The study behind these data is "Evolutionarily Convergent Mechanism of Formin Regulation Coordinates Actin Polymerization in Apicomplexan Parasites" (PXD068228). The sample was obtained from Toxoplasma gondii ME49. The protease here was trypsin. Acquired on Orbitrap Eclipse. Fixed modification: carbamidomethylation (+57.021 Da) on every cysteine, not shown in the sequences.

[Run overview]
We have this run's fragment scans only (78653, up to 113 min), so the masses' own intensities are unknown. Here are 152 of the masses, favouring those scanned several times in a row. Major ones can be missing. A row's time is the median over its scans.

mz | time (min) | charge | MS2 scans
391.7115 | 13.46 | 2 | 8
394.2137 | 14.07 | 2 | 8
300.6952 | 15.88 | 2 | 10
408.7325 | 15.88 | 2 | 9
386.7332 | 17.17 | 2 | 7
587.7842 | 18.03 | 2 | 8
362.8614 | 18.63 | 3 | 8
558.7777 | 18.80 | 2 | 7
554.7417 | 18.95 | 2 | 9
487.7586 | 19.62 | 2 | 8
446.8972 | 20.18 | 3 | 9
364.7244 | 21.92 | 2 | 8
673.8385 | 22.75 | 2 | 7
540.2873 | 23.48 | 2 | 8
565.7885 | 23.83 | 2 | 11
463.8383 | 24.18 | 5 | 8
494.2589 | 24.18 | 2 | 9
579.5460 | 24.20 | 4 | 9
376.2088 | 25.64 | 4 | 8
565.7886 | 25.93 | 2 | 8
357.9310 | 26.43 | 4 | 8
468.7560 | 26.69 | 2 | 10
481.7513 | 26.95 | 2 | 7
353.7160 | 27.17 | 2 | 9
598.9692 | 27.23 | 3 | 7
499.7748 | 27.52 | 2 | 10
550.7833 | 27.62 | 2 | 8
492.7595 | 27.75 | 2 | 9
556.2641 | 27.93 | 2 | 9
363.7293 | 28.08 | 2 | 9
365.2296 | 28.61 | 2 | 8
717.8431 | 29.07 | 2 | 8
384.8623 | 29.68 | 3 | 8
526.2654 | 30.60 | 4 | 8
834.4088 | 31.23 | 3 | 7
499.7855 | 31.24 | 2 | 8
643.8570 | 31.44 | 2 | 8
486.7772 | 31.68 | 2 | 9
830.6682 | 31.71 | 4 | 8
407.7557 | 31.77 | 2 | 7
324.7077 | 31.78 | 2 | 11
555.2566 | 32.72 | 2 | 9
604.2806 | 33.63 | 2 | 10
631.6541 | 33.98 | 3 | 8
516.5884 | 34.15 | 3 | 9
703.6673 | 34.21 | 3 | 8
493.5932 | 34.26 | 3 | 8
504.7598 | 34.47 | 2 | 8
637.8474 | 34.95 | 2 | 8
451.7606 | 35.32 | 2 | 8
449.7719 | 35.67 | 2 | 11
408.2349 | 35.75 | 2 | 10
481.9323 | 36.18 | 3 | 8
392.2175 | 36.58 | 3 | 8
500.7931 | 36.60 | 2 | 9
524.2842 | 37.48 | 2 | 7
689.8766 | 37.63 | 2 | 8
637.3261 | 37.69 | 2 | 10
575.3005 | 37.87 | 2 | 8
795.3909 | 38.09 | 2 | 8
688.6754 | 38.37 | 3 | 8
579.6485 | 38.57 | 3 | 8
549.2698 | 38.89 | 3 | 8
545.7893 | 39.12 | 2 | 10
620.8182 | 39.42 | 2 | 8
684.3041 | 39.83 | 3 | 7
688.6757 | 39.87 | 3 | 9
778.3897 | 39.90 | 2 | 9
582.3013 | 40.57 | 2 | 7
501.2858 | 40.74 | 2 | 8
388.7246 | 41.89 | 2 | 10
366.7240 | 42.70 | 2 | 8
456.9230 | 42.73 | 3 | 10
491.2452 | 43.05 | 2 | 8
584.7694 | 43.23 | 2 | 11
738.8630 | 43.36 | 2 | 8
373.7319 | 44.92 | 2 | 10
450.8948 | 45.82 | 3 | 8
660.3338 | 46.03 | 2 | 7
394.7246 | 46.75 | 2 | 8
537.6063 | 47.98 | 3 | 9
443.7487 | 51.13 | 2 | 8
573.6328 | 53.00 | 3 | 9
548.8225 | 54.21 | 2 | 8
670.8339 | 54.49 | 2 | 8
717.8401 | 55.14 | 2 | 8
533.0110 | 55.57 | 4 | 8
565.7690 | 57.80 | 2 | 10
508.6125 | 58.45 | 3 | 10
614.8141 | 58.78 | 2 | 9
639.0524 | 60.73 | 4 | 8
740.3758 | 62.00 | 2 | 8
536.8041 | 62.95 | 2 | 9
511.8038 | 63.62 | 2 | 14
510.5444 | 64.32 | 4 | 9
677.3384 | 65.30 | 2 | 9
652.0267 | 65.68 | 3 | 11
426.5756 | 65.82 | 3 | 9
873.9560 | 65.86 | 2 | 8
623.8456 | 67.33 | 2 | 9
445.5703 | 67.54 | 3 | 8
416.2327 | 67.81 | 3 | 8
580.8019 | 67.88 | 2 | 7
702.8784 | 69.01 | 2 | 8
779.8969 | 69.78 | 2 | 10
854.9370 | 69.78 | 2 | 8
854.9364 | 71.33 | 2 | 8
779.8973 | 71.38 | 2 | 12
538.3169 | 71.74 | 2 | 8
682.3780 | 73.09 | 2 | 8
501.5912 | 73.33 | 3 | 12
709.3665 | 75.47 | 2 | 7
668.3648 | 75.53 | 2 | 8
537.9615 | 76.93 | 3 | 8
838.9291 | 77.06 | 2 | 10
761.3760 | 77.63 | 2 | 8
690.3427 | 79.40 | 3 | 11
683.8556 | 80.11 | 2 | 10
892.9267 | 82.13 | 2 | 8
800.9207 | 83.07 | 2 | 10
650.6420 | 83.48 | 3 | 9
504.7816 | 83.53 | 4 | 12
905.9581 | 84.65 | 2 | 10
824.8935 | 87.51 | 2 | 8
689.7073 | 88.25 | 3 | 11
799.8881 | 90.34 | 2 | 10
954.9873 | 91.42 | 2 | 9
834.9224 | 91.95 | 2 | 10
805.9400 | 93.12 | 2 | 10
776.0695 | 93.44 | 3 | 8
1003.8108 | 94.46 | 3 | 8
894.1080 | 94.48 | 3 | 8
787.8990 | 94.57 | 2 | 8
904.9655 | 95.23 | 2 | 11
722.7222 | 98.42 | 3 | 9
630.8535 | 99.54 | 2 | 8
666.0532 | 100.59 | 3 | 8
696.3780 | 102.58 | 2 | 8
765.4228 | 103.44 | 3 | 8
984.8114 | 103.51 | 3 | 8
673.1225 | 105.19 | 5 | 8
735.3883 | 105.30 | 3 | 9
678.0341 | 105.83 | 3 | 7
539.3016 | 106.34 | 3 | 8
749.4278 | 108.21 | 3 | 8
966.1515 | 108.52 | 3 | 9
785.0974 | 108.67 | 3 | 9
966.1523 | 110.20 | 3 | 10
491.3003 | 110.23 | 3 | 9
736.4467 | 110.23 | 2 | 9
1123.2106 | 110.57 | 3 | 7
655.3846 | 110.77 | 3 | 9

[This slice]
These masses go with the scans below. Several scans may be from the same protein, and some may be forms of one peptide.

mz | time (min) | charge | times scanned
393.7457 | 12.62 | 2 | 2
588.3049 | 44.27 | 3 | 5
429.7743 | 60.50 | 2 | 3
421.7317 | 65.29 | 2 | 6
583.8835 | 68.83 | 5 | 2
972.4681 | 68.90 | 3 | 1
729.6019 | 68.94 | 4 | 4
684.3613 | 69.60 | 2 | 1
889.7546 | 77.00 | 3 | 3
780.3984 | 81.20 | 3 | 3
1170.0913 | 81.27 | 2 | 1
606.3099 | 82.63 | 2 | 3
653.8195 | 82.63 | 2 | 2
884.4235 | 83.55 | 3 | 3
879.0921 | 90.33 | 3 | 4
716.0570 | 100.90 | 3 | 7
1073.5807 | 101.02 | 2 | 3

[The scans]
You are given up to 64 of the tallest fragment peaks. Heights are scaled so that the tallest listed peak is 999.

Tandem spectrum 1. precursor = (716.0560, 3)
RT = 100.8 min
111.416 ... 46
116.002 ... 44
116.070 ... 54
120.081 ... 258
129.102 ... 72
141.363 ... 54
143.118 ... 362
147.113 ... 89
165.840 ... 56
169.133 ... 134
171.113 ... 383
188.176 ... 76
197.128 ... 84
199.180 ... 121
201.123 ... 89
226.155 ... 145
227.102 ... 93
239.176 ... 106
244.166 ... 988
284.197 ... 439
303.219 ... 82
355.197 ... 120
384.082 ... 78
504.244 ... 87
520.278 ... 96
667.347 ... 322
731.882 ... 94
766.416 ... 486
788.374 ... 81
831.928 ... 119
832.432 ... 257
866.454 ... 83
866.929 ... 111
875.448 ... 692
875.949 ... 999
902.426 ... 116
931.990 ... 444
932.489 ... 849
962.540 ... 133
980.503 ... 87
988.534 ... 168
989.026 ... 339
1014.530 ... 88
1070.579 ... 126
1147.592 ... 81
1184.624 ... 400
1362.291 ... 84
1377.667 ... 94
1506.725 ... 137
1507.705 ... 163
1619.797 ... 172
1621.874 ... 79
What each peak is: 147.113 = y1 +K, 244.166 = y2 +P, 520.278 = y4 +FE, 667.347 = y5 +F, 766.416 = y6 +V, 962.540 = y8 +PV, 731.882 = y12++, 831.928 = y14++ +SI, 875.448 = y15++ +S, 931.990 = y16++ +L, 988.534 = y17++ +L, 171.113 = b2 +GL, 284.197 = b3 +L, 1070.579 = b10, 1184.624 = b11 +N, 129.102 = y1-H2O, 226.155 = y2-H2O, 355.197 = y3-H2O, 866.454 = y15-H2O++, 866.929 = y15-NH3++, 143.118 = a2, 169.133 = int(PV-CO), 197.128 = int(PV), 201.123 = int(LS), 227.102 = int(EP), 120.081 = F immonium, 875.949 = y15++ 13C, 932.489 = y16++ 13C
Ranking:
1. GLLLSSIRDDNPVVFFEPK [99%]
From: 3-methyl-2-oxobutanoate dehydrogenase (2-methylpropanoyl-transferring) (TGME49_314400, A0A125YX31)

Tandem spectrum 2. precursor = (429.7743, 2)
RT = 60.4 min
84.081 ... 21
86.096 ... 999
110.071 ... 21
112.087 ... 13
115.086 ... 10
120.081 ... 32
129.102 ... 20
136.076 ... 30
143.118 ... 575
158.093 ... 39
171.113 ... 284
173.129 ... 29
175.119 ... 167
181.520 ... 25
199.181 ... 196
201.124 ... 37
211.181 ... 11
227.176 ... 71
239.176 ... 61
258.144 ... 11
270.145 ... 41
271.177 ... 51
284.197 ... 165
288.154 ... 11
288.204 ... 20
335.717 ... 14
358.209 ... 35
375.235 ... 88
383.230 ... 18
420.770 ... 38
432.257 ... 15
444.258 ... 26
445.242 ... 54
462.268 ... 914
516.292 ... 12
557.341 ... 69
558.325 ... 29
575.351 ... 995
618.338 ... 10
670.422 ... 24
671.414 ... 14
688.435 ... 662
What each peak is: 175.119 = y1 +R, 288.204 = y2 +I, 375.235 = y3 +S, 462.268 = y4 +S, 575.351 = y5 +L, 688.435 = y6 +L, 171.113 = b2 +GL, 284.197 = b3 +L, 158.093 = y1-NH3, 271.177 = y2-NH3, 358.209 = y3-NH3, 444.258 = y4-H2O, 445.242 = y4-NH3, 557.341 = y5-H2O, 558.325 = y5-NH3, 670.422 = y6-H2O, 671.414 = y6-NH3, 335.717 = y6-H2O++, 143.118 = a2, 420.770 = prec-H2O++, 173.129 = int(LS-CO), 199.181 = int(LL-CO), 201.124 = int(LS), 227.176 = int(LL), 270.145 = int(LSS-H2O), 288.154 = int(LSS), 86.096 = L/I immonium, 112.087 = R-NH3 immonium
Ranking:
1. GLLLSSIR [99%]
From: 3-methyl-2-oxobutanoate dehydrogenase (2-methylpropanoyl-transferring) (TGME49_314400, A0A125YX31)

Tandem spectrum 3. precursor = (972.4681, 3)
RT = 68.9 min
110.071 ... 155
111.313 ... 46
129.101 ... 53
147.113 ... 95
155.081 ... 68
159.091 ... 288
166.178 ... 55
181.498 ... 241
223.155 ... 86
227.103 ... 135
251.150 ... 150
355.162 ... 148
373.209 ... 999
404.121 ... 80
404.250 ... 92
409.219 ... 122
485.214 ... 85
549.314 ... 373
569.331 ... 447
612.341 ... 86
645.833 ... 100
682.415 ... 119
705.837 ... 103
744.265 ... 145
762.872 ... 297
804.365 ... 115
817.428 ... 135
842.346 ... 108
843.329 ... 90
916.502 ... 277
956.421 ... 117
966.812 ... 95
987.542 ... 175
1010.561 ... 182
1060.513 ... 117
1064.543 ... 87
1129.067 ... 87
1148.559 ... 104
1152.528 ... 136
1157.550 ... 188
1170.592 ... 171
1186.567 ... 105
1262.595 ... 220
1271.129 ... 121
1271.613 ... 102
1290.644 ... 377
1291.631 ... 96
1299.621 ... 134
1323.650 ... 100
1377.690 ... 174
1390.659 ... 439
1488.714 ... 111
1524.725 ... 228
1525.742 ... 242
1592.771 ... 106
What each peak is: 147.113 = y1 +K, 404.250 = y4 +SGL, 612.341 = y6 +HA, 1064.543 = y10, 1290.644 = y12 +PE, 645.833 = y12++, 1377.690 = y13 +S, 1592.771 = y15 +SQ, 1060.513 = y20++, 1157.550 = y22++ +GH, 1271.129 = y25++ +GAV, 1186.567 = b12, 705.837 = b14++ +HS, 1152.528 = b22++, 129.101 = y1-H2O, 1488.714 = y14-NH3, 1148.559 = y22-H2O++, 1262.595 = y25-NH3++, 485.214 = b5-H2O, 804.365 = b16-H2O++, 110.071 = H immonium, 159.091 = W immonium
Ranking:
1. STWGAVGHGGLYHSQSPEAYFAHASGLK [90%]
From: 3-methyl-2-oxobutanoate dehydrogenase (2-methylpropanoyl-transferring) (TGME49_314400, A0A125YX31)
Likely co-fragmented peptide: HLLGQPNGVACDQPGAECGGDVLPVPEK (3+), giving 251.150 = b2, 373.209 = y3, 549.314 = b5, 569.331 = y5, 682.415 = y6, 817.428 = b8, 916.502 = b9, 987.542 = b10, 1299.621 = y12, 1390.659 = b13

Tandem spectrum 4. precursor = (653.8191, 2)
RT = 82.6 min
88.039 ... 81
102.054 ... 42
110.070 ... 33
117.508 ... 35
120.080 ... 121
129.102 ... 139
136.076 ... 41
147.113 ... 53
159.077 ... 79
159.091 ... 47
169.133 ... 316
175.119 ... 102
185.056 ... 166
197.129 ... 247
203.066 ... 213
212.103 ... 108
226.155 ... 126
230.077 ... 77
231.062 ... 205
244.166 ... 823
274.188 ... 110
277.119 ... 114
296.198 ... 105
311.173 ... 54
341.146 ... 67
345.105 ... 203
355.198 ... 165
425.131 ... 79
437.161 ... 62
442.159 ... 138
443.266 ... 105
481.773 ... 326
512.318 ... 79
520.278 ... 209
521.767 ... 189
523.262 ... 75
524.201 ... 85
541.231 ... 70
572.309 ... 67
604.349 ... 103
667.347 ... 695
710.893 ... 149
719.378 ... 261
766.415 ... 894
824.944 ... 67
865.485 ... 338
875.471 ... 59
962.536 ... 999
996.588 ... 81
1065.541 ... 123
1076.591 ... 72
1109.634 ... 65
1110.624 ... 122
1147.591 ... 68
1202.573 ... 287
Relative to scan 1, this peptide measures about 839.52 Da lighter. Recurring here: that scan's y1, y2, y4, y5, y6 and y8. Moved by the same mass: scan 1's b10 to 231.062 (b2 here), b11 to 345.105 (b3 here).
What each peak is: 147.113 = y1 +K, 244.166 = y2 +P, 520.278 = y4 +FE, 667.347 = y5 +F, 766.415 = y6 +V, 865.485 = y7 +V, 962.536 = y8 +P, 481.773 = y8++, 1076.591 = y9 +N, 231.062 = b2 +DD, 345.105 = b3 +N, 442.159 = b4 +P, 541.231 = b5 +V, 129.102 = y1-H2O, 226.155 = y2-H2O, 355.198 = y3-H2O, 425.131 = b4-NH3, 524.201 = b5-NH3, 88.039 = a1, 203.066 = a2, 169.133 = int(PV-CO), 197.129 = int(PV), 212.103 = int(NP), 230.077 = int(DN), 277.119 = int(FE), 296.198 = int(PVV), 311.173 = int(NPV), 443.266 = int(PVVF), 719.378 = int(PVVFFE), 102.054 = E immonium, 120.080 = F immonium
Ranking:
1. DDNPVVFFEPK [99%]
From: 3-methyl-2-oxobutanoate dehydrogenase (2-methylpropanoyl-transferring) (TGME49_314400, A0A125YX31)

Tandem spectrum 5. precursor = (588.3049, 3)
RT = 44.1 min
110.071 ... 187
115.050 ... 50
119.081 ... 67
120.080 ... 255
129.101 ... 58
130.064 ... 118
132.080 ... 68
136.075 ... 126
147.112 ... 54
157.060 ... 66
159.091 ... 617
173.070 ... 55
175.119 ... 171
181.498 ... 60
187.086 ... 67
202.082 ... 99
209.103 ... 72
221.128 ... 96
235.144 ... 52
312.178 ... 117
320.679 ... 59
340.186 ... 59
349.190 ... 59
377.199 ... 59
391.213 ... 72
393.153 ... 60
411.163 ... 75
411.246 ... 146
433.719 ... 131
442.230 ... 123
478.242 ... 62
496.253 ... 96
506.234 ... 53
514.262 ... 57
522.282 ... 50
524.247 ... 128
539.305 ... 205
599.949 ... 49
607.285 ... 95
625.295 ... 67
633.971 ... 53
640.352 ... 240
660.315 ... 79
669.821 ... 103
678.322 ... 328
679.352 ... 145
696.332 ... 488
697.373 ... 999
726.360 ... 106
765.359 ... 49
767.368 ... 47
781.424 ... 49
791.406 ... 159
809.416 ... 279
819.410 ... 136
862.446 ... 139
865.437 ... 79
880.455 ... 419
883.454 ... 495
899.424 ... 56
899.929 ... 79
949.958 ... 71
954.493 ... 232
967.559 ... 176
What each peak is: 175.119 = y1 +R, 312.178 = y2 +H, 411.246 = y3 +V, 539.305 = y4 +Q, 640.352 = y5 +T, 320.679 = y5++, 697.373 = y6 +G, 349.190 = y6++, 883.454 = y7 +W, 442.230 = y7++, 954.493 = y8 +A, 411.163 = b4, 524.247 = b5 +I, 625.295 = b6 +T, 696.332 = b7 +A, 809.416 = b8 +I, 880.455 = b9 +A, 726.360 = b14++, 522.282 = y4-NH3, 340.186 = y6-H2O++, 865.437 = y7-H2O, 433.719 = y7-NH3++, 393.153 = b4-H2O, 506.234 = b5-H2O, 607.285 = b6-H2O, 678.322 = b7-H2O, 791.406 = b8-H2O, 862.446 = b9-H2O, 496.253 = a5, 781.424 = a8, 110.071 = H immonium, 159.091 = W immonium
Ranking:
1. EGSHITAIAWGTQVHR [99%]
From: 3-methyl-2-oxobutanoate dehydrogenase (2-methylpropanoyl-transferring) (TGME49_314400, A0A125YX31)

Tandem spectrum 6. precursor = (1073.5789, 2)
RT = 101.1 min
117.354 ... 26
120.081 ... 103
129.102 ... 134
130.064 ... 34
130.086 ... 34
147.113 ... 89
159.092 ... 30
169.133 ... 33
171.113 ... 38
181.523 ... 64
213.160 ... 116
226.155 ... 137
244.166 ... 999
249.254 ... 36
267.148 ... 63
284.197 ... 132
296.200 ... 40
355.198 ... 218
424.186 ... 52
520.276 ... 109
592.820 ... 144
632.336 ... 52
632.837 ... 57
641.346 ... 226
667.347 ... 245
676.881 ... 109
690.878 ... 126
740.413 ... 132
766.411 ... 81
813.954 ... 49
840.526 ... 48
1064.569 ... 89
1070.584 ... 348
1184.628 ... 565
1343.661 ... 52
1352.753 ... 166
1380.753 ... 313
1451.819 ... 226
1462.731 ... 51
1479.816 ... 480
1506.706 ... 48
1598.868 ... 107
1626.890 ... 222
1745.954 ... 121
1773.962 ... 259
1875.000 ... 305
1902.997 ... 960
Same neutral mass as scan 1, in a different charge state and at about the same time. Shared peaks include that scan's b3, b10, b11, y1, y2, y4, y5 and y6.
What each peak is: 147.113 = y1 +K, 244.166 = y2 +P, 520.276 = y4 +FE, 667.347 = y5 +F, 766.411 = y6 +V, 1462.731 = y12, 171.113 = b2 +GL, 284.197 = b3 +L, 840.526 = b8, 1070.584 = b10 +DD, 1184.628 = b11 +N, 592.820 = b11++, 641.346 = b12++ +P, 1380.753 = b13 +V, 690.878 = b13++, 1479.816 = b14 +V, 740.413 = b14++, 1626.890 = b15 +F, 813.954 = b15++, 1773.962 = b16 +F, 1902.997 = b17 +E, 129.102 = y1-H2O, 130.086 = y1-NH3, 226.155 = y2-H2O, 355.198 = y3-H2O, 632.336 = b12-H2O++, 632.837 = b12-NH3++, 1352.753 = a13, 1451.819 = a14, 1745.954 = a16, 1875.000 = a17, 1064.569 = prec-H2O++, 424.186 = int(FFE), 120.081 = F immonium
Ranking:
1. GLLLSSIRDDNPVVFFEPK [99%]
From: 3-methyl-2-oxobutanoate dehydrogenase (2-methylpropanoyl-transferring) (TGME49_314400, A0A125YX31)

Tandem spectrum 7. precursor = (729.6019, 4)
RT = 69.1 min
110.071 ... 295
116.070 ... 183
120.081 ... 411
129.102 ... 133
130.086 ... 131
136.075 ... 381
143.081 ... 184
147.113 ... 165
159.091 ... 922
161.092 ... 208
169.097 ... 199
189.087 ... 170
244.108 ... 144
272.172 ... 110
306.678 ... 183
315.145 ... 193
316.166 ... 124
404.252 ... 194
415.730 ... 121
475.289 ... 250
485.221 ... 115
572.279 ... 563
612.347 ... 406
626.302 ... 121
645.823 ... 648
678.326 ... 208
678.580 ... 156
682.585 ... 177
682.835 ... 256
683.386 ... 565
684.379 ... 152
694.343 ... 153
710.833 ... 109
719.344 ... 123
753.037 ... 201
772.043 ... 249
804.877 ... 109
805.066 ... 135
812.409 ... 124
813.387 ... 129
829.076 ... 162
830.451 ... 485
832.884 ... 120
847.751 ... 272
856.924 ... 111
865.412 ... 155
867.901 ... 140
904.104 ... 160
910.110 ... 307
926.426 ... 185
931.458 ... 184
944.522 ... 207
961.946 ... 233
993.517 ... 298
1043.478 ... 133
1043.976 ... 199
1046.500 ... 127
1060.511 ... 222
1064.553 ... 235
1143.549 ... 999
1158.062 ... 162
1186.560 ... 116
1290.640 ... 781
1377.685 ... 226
The same neutral mass as scan 3, in a different charge state and at about the same time. Shared peaks include scan 3's y1, y4, y6, y10, y12, y12++, y13 and y20++.
What each peak is: 147.113 = y1 +K, 404.252 = y4 +SGL, 475.289 = y5 +A, 612.347 = y6 +H, 306.678 = y6++, 683.386 = y7 +A, 830.451 = y8 +F, 415.730 = y8++, 993.517 = y9 +Y, 1064.553 = y10 +A, 1290.640 = y12 +PE, 645.823 = y12++, 1377.685 = y13 +S, 865.412 = y16++ +HSQ, 1060.511 = y20++, 753.037 = y21+++ +H, 772.043 = y22+++ +G, 805.066 = y23+++ +V, 847.751 = y25+++ +GA, 682.585 = y26++++ +W, 189.087 = b2 +ST, 1186.560 = b12, 813.387 = b16++, 926.426 = b18++ +PE, 961.946 = b19++ +A, 1043.478 = b20++ +Y, 129.102 = y1-H2O, 130.086 = y1-NH3, 485.221 = b5-H2O, 804.877 = b16-NH3++, 161.092 = a2, 244.108 = int(WG), 315.145 = int(WGA), 110.071 = H immonium, 120.081 = F immonium, 136.075 = Y immonium, 159.091 = W immonium, 682.835 = y26++++ 13C, 1043.976 = b20++ 13C
Ranking:
1. STWGAVGHGGLYHSQSPEAYFAHASGLK [99%]
From: 3-methyl-2-oxobutanoate dehydrogenase (2-methylpropanoyl-transferring) (TGME49_314400, A0A125YX31)

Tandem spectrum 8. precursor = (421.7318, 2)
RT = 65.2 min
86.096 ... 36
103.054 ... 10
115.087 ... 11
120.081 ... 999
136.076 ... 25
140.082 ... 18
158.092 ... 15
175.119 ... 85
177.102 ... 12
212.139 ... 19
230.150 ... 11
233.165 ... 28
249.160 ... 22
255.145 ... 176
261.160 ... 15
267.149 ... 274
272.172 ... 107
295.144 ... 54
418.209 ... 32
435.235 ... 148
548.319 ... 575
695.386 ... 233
What each peak is: 175.119 = y1 +R, 272.172 = y2 +P, 695.386 = y7, 158.092 = y1-NH3, 255.145 = y2-NH3, 120.081 = F immonium
Ranking:
1. FPPAASPR [35%]
2. other [65%]
From: ubiquitinyl hydrolase 1 (TGME49_314840, A0A125YHG8), if the peptide is right

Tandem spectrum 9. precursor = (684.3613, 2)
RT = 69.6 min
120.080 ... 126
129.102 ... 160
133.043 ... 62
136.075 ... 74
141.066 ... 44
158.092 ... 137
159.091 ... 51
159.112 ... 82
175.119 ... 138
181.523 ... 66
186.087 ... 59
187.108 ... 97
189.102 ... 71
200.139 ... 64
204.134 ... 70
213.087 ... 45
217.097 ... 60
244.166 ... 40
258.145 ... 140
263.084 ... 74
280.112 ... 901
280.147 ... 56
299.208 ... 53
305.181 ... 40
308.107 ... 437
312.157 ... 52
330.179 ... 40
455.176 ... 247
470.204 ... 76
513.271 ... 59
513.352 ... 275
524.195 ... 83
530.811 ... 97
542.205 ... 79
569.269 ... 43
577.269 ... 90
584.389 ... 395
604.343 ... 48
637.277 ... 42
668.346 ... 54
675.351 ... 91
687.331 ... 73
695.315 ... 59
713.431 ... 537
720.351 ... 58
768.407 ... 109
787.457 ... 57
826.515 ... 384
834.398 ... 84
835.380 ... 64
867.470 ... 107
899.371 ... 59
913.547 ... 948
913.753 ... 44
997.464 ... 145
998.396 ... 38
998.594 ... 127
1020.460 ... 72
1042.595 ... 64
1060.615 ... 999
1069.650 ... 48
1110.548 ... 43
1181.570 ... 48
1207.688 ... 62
What each peak is: 175.119 = y1 +R, 513.352 = y4 +PIK, 584.389 = y5 +A, 713.431 = y6 +E, 826.515 = y7 +L, 913.547 = y8 +S, 1060.615 = y9 +F, 530.811 = y9++, 1207.688 = y10 +F, 604.343 = y10++, 308.107 = b2 +CF, 455.176 = b3 +F, 542.205 = b4 +S, 158.092 = y1-NH3, 524.195 = b4-H2O, 637.277 = b5-H2O, 133.043 = a1, 280.112 = a2, 675.351 = prec-H2O++, 120.080 = F immonium
Ranking:
1. CFFSLEAPIKR [99%]
From: 3-methyl-2-oxobutanoate dehydrogenase (2-methylpropanoyl-transferring) (TGME49_314400, A0A125YX31)

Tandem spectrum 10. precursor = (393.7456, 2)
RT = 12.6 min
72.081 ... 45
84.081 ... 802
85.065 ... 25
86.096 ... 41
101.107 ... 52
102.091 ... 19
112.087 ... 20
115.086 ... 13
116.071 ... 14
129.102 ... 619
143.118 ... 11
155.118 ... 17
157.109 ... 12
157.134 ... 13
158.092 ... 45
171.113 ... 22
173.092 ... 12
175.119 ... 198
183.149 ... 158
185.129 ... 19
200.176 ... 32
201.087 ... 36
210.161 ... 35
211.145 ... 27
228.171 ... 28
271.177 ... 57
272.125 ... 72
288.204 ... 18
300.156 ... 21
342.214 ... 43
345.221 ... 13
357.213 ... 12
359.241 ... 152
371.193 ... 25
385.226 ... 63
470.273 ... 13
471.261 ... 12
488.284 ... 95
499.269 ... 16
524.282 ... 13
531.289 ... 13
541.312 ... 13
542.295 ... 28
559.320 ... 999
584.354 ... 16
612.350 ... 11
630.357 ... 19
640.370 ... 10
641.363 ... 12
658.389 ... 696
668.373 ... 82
What each peak is: 175.119 = y1 +R, 288.204 = y2 +L, 359.241 = y3 +A, 488.284 = y4 +E, 559.320 = y5 +A, 658.389 = y6 +V, 228.171 = b2 +KV, 157.109 = y1-H2O, 158.092 = y1-NH3, 271.177 = y2-NH3, 342.214 = y3-NH3, 470.273 = y4-H2O, 471.261 = y4-NH3, 541.312 = y5-H2O, 542.295 = y5-NH3, 641.363 = y6-NH3, 210.161 = b2-H2O, 211.145 = b2-NH3, 101.107 = a1, 200.176 = a2, 143.118 = int(VA-CO), 157.134 = int(AL-CO), 171.113 = int(VA), 173.092 = int(AE-CO), 185.129 = int(AL), 201.087 = int(AE), 272.125 = int(AEA), 300.156 = int(VAE), 371.193 = int(VAEA), 72.081 = V immonium, 84.081 = K-NH3 immonium, 86.096 = L/I immonium, 112.087 = R-NH3 immonium
Ranking:
1. KVAEALR [99%]
From: 3-methyl-2-oxobutanoate dehydrogenase (2-methylpropanoyl-transferring) (TGME49_314400, A0A125YX31)

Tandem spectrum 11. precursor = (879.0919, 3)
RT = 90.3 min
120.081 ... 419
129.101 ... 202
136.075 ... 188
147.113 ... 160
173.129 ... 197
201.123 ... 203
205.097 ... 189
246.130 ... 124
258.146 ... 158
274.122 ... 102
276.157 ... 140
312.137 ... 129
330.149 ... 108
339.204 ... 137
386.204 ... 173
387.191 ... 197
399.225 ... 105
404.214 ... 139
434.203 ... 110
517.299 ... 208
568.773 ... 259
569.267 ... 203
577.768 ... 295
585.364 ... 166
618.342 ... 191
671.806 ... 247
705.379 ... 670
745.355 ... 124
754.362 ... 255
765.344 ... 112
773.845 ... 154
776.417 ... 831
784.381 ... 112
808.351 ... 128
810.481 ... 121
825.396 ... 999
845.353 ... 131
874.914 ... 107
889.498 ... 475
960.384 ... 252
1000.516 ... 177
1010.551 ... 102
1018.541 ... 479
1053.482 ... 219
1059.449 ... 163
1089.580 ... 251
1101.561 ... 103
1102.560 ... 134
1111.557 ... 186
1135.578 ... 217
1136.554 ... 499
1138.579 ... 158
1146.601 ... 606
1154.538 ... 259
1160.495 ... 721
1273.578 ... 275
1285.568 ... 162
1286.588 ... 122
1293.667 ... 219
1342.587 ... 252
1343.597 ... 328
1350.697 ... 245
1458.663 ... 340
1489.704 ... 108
What each peak is: 147.113 = y1 +K, 276.157 = y2 +E, 404.214 = y3 +Q, 517.299 = y4 +I, 618.342 = y5 +T, 705.379 = y6 +S, 776.417 = y7 +A, 889.498 = y8 +L, 1018.541 = y9 +E, 1089.580 = y10 +A, 1146.601 = y11 +G, 1293.667 = y12 +F, 1350.697 = y13 +G, 274.122 = b2 +CL, 754.362 = b6, 825.396 = b7 +A, 1053.482 = b9 +PM, 1154.538 = b10 +T, 577.768 = b10++, 1285.568 = b11 +M, 1342.587 = b12 +G, 671.806 = b12++, 773.845 = b14++ +FG, 129.101 = y1-H2O, 258.146 = y2-H2O, 386.204 = y3-H2O, 387.191 = y3-NH3, 1000.516 = y9-H2O, 568.773 = b10-H2O++, 246.130 = a2, 205.097 = int(GF), 312.137 = int(PMT-H2O), 330.149 = int(PMT), 120.081 = F immonium, 1343.597 = b12 13C
Ranking:
1. CLITHEAPMTMGFGAELASTIQEK [99%]
From: 3-methyl-2-oxobutanoate dehydrogenase (2-methylpropanoyl-transferring) (TGME49_314400, A0A125YX31)

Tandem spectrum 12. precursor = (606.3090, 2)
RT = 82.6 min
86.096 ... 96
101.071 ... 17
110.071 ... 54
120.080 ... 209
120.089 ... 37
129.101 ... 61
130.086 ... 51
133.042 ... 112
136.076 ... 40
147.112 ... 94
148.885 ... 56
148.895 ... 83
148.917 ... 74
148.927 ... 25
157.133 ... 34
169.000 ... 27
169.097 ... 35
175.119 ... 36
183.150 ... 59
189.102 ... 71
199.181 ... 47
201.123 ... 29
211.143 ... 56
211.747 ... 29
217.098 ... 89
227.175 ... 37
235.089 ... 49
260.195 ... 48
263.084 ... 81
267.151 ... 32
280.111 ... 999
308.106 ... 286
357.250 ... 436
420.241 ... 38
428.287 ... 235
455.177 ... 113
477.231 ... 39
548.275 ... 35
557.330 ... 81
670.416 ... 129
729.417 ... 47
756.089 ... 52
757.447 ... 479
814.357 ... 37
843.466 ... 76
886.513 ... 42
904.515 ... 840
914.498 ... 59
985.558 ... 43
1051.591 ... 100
Against scan 9, the neutral mass is about 156.10 Da lighter. Shared peaks include that scan's b2 and b3. Moved by the same mass: scan 9's y4 to 357.250 (y3 here), y5 to 428.287 (y4 here), y6 to 557.330 (y5 here), y7 to 670.416 (y6 here), y8 to 757.447 (y7 here).
What each peak is: 147.112 = y1 +K, 260.195 = y2 +I, 357.250 = y3 +P, 428.287 = y4 +A, 557.330 = y5 +E, 670.416 = y6 +L, 757.447 = y7 +S, 904.515 = y8 +F, 1051.591 = y9 +F, 308.106 = b2 +CF, 455.177 = b3 +F, 129.101 = y1-H2O, 130.086 = y1-NH3, 886.513 = y8-H2O, 133.042 = a1, 280.111 = a2, 169.097 = int(AP), 183.150 = int(PI-CO), 201.123 = int(SL), 211.143 = int(PI), 86.096 = L/I immonium, 120.080 = F immonium
Ranking:
1. CFFSLEAPIK [99%]
From: 3-methyl-2-oxobutanoate dehydrogenase (2-methylpropanoyl-transferring) (TGME49_314400, A0A125YX31)

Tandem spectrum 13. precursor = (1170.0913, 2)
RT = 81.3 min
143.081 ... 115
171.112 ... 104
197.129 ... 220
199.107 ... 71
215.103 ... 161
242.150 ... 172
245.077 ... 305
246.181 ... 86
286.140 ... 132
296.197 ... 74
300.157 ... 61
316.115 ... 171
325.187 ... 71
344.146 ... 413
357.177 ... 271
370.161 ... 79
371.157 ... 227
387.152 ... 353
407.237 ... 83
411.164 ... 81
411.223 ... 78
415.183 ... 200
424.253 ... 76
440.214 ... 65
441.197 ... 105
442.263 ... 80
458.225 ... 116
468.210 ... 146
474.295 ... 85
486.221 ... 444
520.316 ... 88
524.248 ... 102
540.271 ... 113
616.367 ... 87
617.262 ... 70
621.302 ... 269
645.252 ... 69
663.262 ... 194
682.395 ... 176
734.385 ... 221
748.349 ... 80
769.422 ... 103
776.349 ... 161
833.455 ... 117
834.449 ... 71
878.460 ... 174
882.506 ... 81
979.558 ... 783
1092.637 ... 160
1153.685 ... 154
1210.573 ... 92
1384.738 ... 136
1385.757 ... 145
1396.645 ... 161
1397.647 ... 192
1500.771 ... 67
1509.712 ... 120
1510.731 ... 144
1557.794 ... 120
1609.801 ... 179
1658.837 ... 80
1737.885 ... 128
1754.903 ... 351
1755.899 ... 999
What each peak is: 246.181 = y2 +VK, 474.295 = y4 +DI, 682.395 = y6 +HA, 769.422 = y7 +S, 882.506 = y8 +L, 979.558 = y9 +P, 1092.637 = y10 +L, 1384.738 = y12 +YE, 1754.903 = y16, 143.081 = b2 +AA, 242.150 = b3 +V, 357.177 = b4 +D, 486.221 = b5 +E, 1737.885 = y16-NH3, 468.210 = b5-H2O, 458.225 = a5, 286.140 = int(AVD), 300.157 = int(ADI), 344.146 = int(VDE), 371.157 = int(PTGD), 411.164 = int(SHAD), 415.183 = int(AVDE), 441.197 = int(DEVP), 621.302 = int(PLSHAD), 663.262 = int(PTGDYE)
Ranking:
1. AAVDEVPTGDYELPLSHADIVK [99%]
From: 3-methyl-2-oxobutanoate dehydrogenase (2-methylpropanoyl-transferring) (TGME49_314400, A0A125YX31)

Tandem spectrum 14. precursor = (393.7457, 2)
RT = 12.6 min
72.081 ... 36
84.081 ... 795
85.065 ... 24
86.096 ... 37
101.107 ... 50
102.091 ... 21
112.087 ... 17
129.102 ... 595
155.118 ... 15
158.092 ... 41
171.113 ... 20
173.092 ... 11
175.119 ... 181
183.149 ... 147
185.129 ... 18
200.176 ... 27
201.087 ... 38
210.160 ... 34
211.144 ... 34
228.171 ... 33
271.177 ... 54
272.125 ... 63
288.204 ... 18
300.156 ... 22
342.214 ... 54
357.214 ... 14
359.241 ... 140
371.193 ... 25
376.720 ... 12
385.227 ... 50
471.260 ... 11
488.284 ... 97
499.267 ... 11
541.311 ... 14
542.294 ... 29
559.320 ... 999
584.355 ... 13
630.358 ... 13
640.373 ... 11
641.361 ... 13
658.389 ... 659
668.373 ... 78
Same precursor as scan 10 and at about the same time. Recurring here: that scan's b2, y1, y2, y3, y4, y5 and y6.
What each peak is: 175.119 = y1 +R, 288.204 = y2 +L, 359.241 = y3 +A, 488.284 = y4 +E, 559.320 = y5 +A, 658.389 = y6 +V, 228.171 = b2 +KV, 158.092 = y1-NH3, 271.177 = y2-NH3, 342.214 = y3-NH3, 471.260 = y4-NH3, 541.311 = y5-H2O, 542.294 = y5-NH3, 640.373 = y6-H2O, 641.361 = y6-NH3, 210.160 = b2-H2O, 211.144 = b2-NH3, 101.107 = a1, 200.176 = a2, 171.113 = int(VA), 173.092 = int(AE-CO), 185.129 = int(AL), 201.087 = int(AE), 272.125 = int(AEA), 300.156 = int(VAE), 371.193 = int(VAEA), 72.081 = V immonium, 84.081 = K-NH3 immonium, 86.096 = L/I immonium, 112.087 = R-NH3 immonium
Ranking:
1. KVAEALR [99%]
From: 3-methyl-2-oxobutanoate dehydrogenase (2-methylpropanoyl-transferring) (TGME49_314400, A0A125YX31)

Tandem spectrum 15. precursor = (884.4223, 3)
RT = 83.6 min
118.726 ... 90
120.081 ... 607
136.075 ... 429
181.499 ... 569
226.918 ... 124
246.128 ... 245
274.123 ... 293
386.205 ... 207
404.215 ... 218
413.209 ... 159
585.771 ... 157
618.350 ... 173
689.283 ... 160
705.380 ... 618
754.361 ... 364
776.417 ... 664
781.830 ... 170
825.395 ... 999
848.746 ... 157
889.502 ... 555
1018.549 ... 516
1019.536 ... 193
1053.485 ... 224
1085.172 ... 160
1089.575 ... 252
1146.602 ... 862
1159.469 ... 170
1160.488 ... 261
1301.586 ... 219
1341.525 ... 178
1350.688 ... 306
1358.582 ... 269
Compared with scan 11, this peptide measures about 15.99 Da heavier. Shared peaks include scan 11's y5, y6, y7, y8, y9, y10, y11 and y13. Moved by the same mass, divided by the ion's charge: that scan's b10++ to 585.771, b11 to 1301.586, b12 to 1358.582.
What each peak is: 404.215 = y3 +QEK, 618.350 = y5 +TI, 705.380 = y6 +S, 776.417 = y7 +A, 889.502 = y8 +L, 1018.549 = y9 +E, 1089.575 = y10 +A, 1146.602 = y11 +G, 1350.688 = y13 +GF, 274.123 = b2 +CL, 754.361 = b6, 825.395 = b7 +A, 585.771 = b10++ +PM[Oxidation]T, 1301.586 = b11 +M, 1358.582 = b12 +G, 386.205 = y3-H2O, 246.128 = a2, 120.081 = F immonium
Ranking:
1. CLITHEAPM[Oxidation]TMGFGAELASTIQEK [60%]
2. CLITHEAPMTM[Oxidation]GFGAELASTIQEK [40%]
The doubt is over which residue is modified.
From: 3-methyl-2-oxobutanoate dehydrogenase (2-methylpropanoyl-transferring) (TGME49_314400, A0A125YX31)

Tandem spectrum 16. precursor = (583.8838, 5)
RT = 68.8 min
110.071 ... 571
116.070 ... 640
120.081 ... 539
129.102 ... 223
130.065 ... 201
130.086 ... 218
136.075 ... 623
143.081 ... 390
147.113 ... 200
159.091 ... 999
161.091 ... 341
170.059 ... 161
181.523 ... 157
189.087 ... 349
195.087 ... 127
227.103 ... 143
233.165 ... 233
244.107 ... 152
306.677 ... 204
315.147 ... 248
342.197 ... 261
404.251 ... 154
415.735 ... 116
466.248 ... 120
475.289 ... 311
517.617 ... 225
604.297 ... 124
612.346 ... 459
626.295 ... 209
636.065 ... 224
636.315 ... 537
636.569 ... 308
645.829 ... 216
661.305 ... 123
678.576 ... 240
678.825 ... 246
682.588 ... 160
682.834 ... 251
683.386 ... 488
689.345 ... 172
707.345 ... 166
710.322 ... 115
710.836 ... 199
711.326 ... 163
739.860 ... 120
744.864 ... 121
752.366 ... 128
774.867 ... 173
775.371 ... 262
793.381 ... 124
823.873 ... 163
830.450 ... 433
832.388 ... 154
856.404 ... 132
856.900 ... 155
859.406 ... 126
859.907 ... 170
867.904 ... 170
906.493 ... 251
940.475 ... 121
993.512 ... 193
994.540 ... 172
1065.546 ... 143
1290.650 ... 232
The same neutral mass as scan 3, in a different charge state and at about the same time. The peaks in common include scan 3's y1, y4, y6, y12 and y12++.
What each peak is: 147.113 = y1 +K, 404.251 = y4 +SGL, 475.289 = y5 +A, 612.346 = y6 +H, 306.677 = y6++, 683.386 = y7 +A, 342.197 = y7++, 830.450 = y8 +F, 415.735 = y8++, 993.512 = y9 +Y, 1290.650 = y12 +PEA, 645.829 = y12++, 689.345 = y13++ +S, 707.345 = y20+++, 189.087 = b2 +ST, 129.102 = y1-H2O, 130.086 = y1-NH3, 744.864 = y14-NH3++, 856.900 = y16-NH3++, 161.091 = a2, 195.087 = int(GH), 227.103 = int(PE), 244.107 = int(WG), 315.147 = int(WGA), 110.071 = H immonium, 120.081 = F immonium, 136.075 = Y immonium, 159.091 = W immonium
Ranking:
1. STWGAVGHGGLYHSQSPEAYFAHASGLK [90%]
From: 3-methyl-2-oxobutanoate dehydrogenase (2-methylpropanoyl-transferring) (TGME49_314400, A0A125YX31)

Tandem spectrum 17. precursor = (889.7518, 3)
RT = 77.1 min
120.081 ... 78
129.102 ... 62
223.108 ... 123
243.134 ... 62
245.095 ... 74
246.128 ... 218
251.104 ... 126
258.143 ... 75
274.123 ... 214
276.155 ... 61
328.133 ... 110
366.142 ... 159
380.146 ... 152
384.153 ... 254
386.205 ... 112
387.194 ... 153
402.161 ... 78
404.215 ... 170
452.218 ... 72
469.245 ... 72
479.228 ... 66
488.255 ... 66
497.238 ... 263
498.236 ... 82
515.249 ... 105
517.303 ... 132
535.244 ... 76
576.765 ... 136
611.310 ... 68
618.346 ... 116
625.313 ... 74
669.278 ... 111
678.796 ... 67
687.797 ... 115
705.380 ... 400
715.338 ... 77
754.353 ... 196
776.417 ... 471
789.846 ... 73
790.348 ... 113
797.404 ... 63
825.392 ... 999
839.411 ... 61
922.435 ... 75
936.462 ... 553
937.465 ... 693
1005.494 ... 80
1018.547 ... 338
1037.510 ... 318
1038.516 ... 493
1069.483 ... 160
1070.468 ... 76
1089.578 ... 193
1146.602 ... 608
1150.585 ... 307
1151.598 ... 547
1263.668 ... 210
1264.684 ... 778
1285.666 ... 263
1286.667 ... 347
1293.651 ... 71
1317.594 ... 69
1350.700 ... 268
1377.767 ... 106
Compared with scan 11, the neutral mass is about 31.98 Da heavier. The peaks in common include that scan's y4, y5, y6, y7, y9, y10, y11 and y13. Shifted by that mass, divided by the ion's charge: scan 11's b12++ to 687.797, b14++ to 789.846.
What each peak is: 276.155 = y2 +EK, 404.215 = y3 +Q, 517.303 = y4 +I, 618.346 = y5 +T, 705.380 = y6 +S, 776.417 = y7 +A, 1018.547 = y9 +EL, 1089.578 = y10 +A, 1146.602 = y11 +G, 1350.700 = y13 +GF, 274.123 = b2 +CL, 488.255 = b4 +IT, 625.313 = b5 +H, 754.353 = b6 +E, 825.392 = b7 +A, 1069.483 = b9 +PM[Oxidation], 535.244 = b9++, 687.797 = b12++ +TM[Oxidation]G, 789.846 = b14++ +FG, 129.102 = y1-H2O, 258.143 = y2-H2O, 386.205 = y3-H2O, 576.765 = b10-H2O++, 678.796 = b12-H2O++, 246.128 = a2, 243.134 = int(EL), 245.095 = int(PM[Oxidation]), 120.081 = F immonium, 790.348 = b14++ 13C
Ranking:
1. CLITHEAPM[Oxidation]TM[Oxidation]GFGAELASTIQEK [99%]
From: 3-methyl-2-oxobutanoate dehydrogenase (2-methylpropanoyl-transferring) (TGME49_314400, A0A125YX31)

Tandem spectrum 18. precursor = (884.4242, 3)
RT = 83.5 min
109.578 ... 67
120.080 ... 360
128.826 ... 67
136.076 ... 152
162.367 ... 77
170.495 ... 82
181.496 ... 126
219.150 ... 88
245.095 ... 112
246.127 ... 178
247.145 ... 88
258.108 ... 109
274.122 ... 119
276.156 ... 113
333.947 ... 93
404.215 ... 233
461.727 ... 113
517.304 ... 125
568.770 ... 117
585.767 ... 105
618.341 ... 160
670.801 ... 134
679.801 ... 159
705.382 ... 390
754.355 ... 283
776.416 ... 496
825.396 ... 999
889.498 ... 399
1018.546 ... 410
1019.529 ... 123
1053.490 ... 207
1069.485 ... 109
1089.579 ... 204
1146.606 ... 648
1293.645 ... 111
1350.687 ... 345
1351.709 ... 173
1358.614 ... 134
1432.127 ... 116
Against scan 17, the neutral mass is about 15.98 Da lighter. Shared peaks include scan 17's y4, y5, y6, y7, y9, y10, y11 and y13. Moved by the same mass, divided by the ion's charge: that scan's b12++ to 679.801.
What each peak is: 276.156 = y2 +EK, 404.215 = y3 +Q, 517.304 = y4 +I, 618.341 = y5 +T, 705.382 = y6 +S, 776.416 = y7 +A, 889.498 = y8 +L, 1018.546 = y9 +E, 1089.579 = y10 +A, 1146.606 = y11 +G, 1350.687 = y13 +GF, 274.122 = b2 +CL, 754.355 = b6, 825.396 = b7 +A, 461.727 = b8++ +P, 1069.485 = b9 +M[Oxidation], 585.767 = b10++ +T, 1358.614 = b12 +MG, 679.801 = b12++, 670.801 = b12-H2O++, 246.127 = a2, 245.095 = int(PM[Oxidation]), 258.108 = int(QE), 120.080 = F immonium
Ranking:
1. CLITHEAPM[Oxidation]TMGFGAELASTIQEK [55%]
2. CLITHEAPMTM[Oxidation]GFGAELASTIQEK [40%]
The doubt is over which residue is modified.
From: 3-methyl-2-oxobutanoate dehydrogenase (2-methylpropanoyl-transferring) (TGME49_314400, A0A125YX31)

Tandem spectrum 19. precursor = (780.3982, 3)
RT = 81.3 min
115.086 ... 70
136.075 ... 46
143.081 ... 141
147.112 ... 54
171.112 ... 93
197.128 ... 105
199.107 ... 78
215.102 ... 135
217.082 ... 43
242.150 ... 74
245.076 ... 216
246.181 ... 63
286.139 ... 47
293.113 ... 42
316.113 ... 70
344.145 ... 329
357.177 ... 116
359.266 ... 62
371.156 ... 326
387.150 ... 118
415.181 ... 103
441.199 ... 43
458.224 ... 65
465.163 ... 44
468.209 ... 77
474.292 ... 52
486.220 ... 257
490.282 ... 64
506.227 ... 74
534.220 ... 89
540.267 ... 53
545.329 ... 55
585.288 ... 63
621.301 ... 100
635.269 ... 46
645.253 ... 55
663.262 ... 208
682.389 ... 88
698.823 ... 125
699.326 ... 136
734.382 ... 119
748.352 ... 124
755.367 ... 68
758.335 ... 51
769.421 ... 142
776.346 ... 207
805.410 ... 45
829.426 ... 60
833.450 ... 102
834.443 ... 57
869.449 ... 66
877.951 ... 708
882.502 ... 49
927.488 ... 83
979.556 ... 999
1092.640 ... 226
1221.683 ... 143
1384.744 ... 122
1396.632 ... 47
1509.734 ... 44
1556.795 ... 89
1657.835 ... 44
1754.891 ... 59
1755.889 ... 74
The same neutral mass as scan 13, in a different charge state and at about the same time. The peaks in common include that scan's y4, y6, y7, y8, y9, y10, y12 and y16.
What each peak is: 147.112 = y1 +K, 246.181 = y2 +V, 359.266 = y3 +I, 474.292 = y4 +D, 545.329 = y5 +A, 682.389 = y6 +H, 769.421 = y7 +S, 882.502 = y8 +L, 979.556 = y9 +P, 490.282 = y9++, 1092.640 = y10 +L, 1221.683 = y11 +E, 1384.744 = y12 +Y, 1556.795 = y14 +GD, 1657.835 = y15 +T, 829.426 = y15++, 1754.891 = y16 +P, 877.951 = y16++, 927.488 = y17++ +V, 143.081 = b2 +AA, 242.150 = b3 +V, 357.177 = b4 +D, 486.220 = b5 +E, 585.288 = b6 +V, 468.209 = b5-H2O, 115.086 = a2, 458.224 = a5, 171.112 = int(AV), 197.128 = int(VP), 199.107 = int(PT), 215.102 = int(VD), 217.082 = int(DE-CO), 245.076 = int(DE), 286.139 = int(AVD), 293.113 = int(YE), 344.145 = int(VDE), 371.156 = int(PTGD), 415.181 = int(AVDE), 441.199 = int(DEVP), 465.163 = int(GDYE), 534.220 = int(PTGDY), 621.301 = int(PLSHAD), 663.262 = int(PTGDYE), 136.075 = Y immonium, 1755.889 = y16 13C
Ranking:
1. AAVDEVPTGDYELPLSHADIVK [99%]
From: 3-methyl-2-oxobutanoate dehydrogenase (2-methylpropanoyl-transferring) (TGME49_314400, A0A125YX31)

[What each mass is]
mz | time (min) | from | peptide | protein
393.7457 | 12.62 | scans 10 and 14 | KVAEALR | 3-methyl-2-oxobutanoate dehydrogenase (2-methylpropanoyl-transferring) (A0A125YX31)
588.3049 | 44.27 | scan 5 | EGSHITAIAWGTQVHR | 3-methyl-2-oxobutanoate dehydrogenase (2-methylpropanoyl-transferring) (A0A125YX31)
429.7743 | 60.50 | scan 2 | GLLLSSIR | 3-methyl-2-oxobutanoate dehydrogenase (2-methylpropanoyl-transferring) (A0A125YX31)
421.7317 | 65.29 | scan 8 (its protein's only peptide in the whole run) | FPPAASPR (only a guess) | ubiquitinyl hydrolase 1 (A0A125YHG8), if the peptide is right (rests on one peptide)
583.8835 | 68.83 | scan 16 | STWGAVGHGGLYHSQSPEAYFAHASGLK | 3-methyl-2-oxobutanoate dehydrogenase (2-methylpropanoyl-transferring) (A0A125YX31)
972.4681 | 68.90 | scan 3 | STWGAVGHGGLYHSQSPEAYFAHASGLK | 3-methyl-2-oxobutanoate dehydrogenase (2-methylpropanoyl-transferring) (A0A125YX31)
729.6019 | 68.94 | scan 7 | STWGAVGHGGLYHSQSPEAYFAHASGLK | 3-methyl-2-oxobutanoate dehydrogenase (2-methylpropanoyl-transferring) (A0A125YX31)
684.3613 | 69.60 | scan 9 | CFFSLEAPIKR | 3-methyl-2-oxobutanoate dehydrogenase (2-methylpropanoyl-transferring) (A0A125YX31)
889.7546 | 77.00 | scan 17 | CLITHEAPM[Oxidation]TM[Oxidation]GFGAELASTIQEK | 3-methyl-2-oxobutanoate dehydrogenase (2-methylpropanoyl-transferring) (A0A125YX31)
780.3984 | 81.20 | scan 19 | AAVDEVPTGDYELPLSHADIVK | 3-methyl-2-oxobutanoate dehydrogenase (2-methylpropanoyl-transferring) (A0A125YX31)
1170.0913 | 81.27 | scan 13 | AAVDEVPTGDYELPLSHADIVK | 3-methyl-2-oxobutanoate dehydrogenase (2-methylpropanoyl-transferring) (A0A125YX31)
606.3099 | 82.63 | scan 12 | CFFSLEAPIK | 3-methyl-2-oxobutanoate dehydrogenase (2-methylpropanoyl-transferring) (A0A125YX31)
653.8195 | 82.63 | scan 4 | DDNPVVFFEPK | 3-methyl-2-oxobutanoate dehydrogenase (2-methylpropanoyl-transferring) (A0A125YX31)
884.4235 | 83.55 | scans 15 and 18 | CLITHEAPM[Oxidation]TMGFGAELASTIQEK (site uncertain) | 3-methyl-2-oxobutanoate dehydrogenase (2-methylpropanoyl-transferring) (A0A125YX31)
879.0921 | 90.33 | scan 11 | CLITHEAPMTMGFGAELASTIQEK | 3-methyl-2-oxobutanoate dehydrogenase (2-methylpropanoyl-transferring) (A0A125YX31)
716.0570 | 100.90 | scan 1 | GLLLSSIRDDNPVVFFEPK | 3-methyl-2-oxobutanoate dehydrogenase (2-methylpropanoyl-transferring) (A0A125YX31)
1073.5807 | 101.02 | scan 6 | GLLLSSIRDDNPVVFFEPK | 3-methyl-2-oxobutanoate dehydrogenase (2-methylpropanoyl-transferring) (A0A125YX31)

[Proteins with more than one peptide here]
- Scans 1, 2, 3, 4, 5, 6, 7, 9, 10, 11, 12, 13, 14, 15, 16, 17, 18 and 19: 10 peptides of 3-methyl-2-oxobutanoate dehydrogenase (2-methylpropanoyl-transferring) (TGME49_314400, A0A125YX31). These scans cover residues 216-243, 255-273, 278-315, 356-390 and 412-418 of its 423 residues.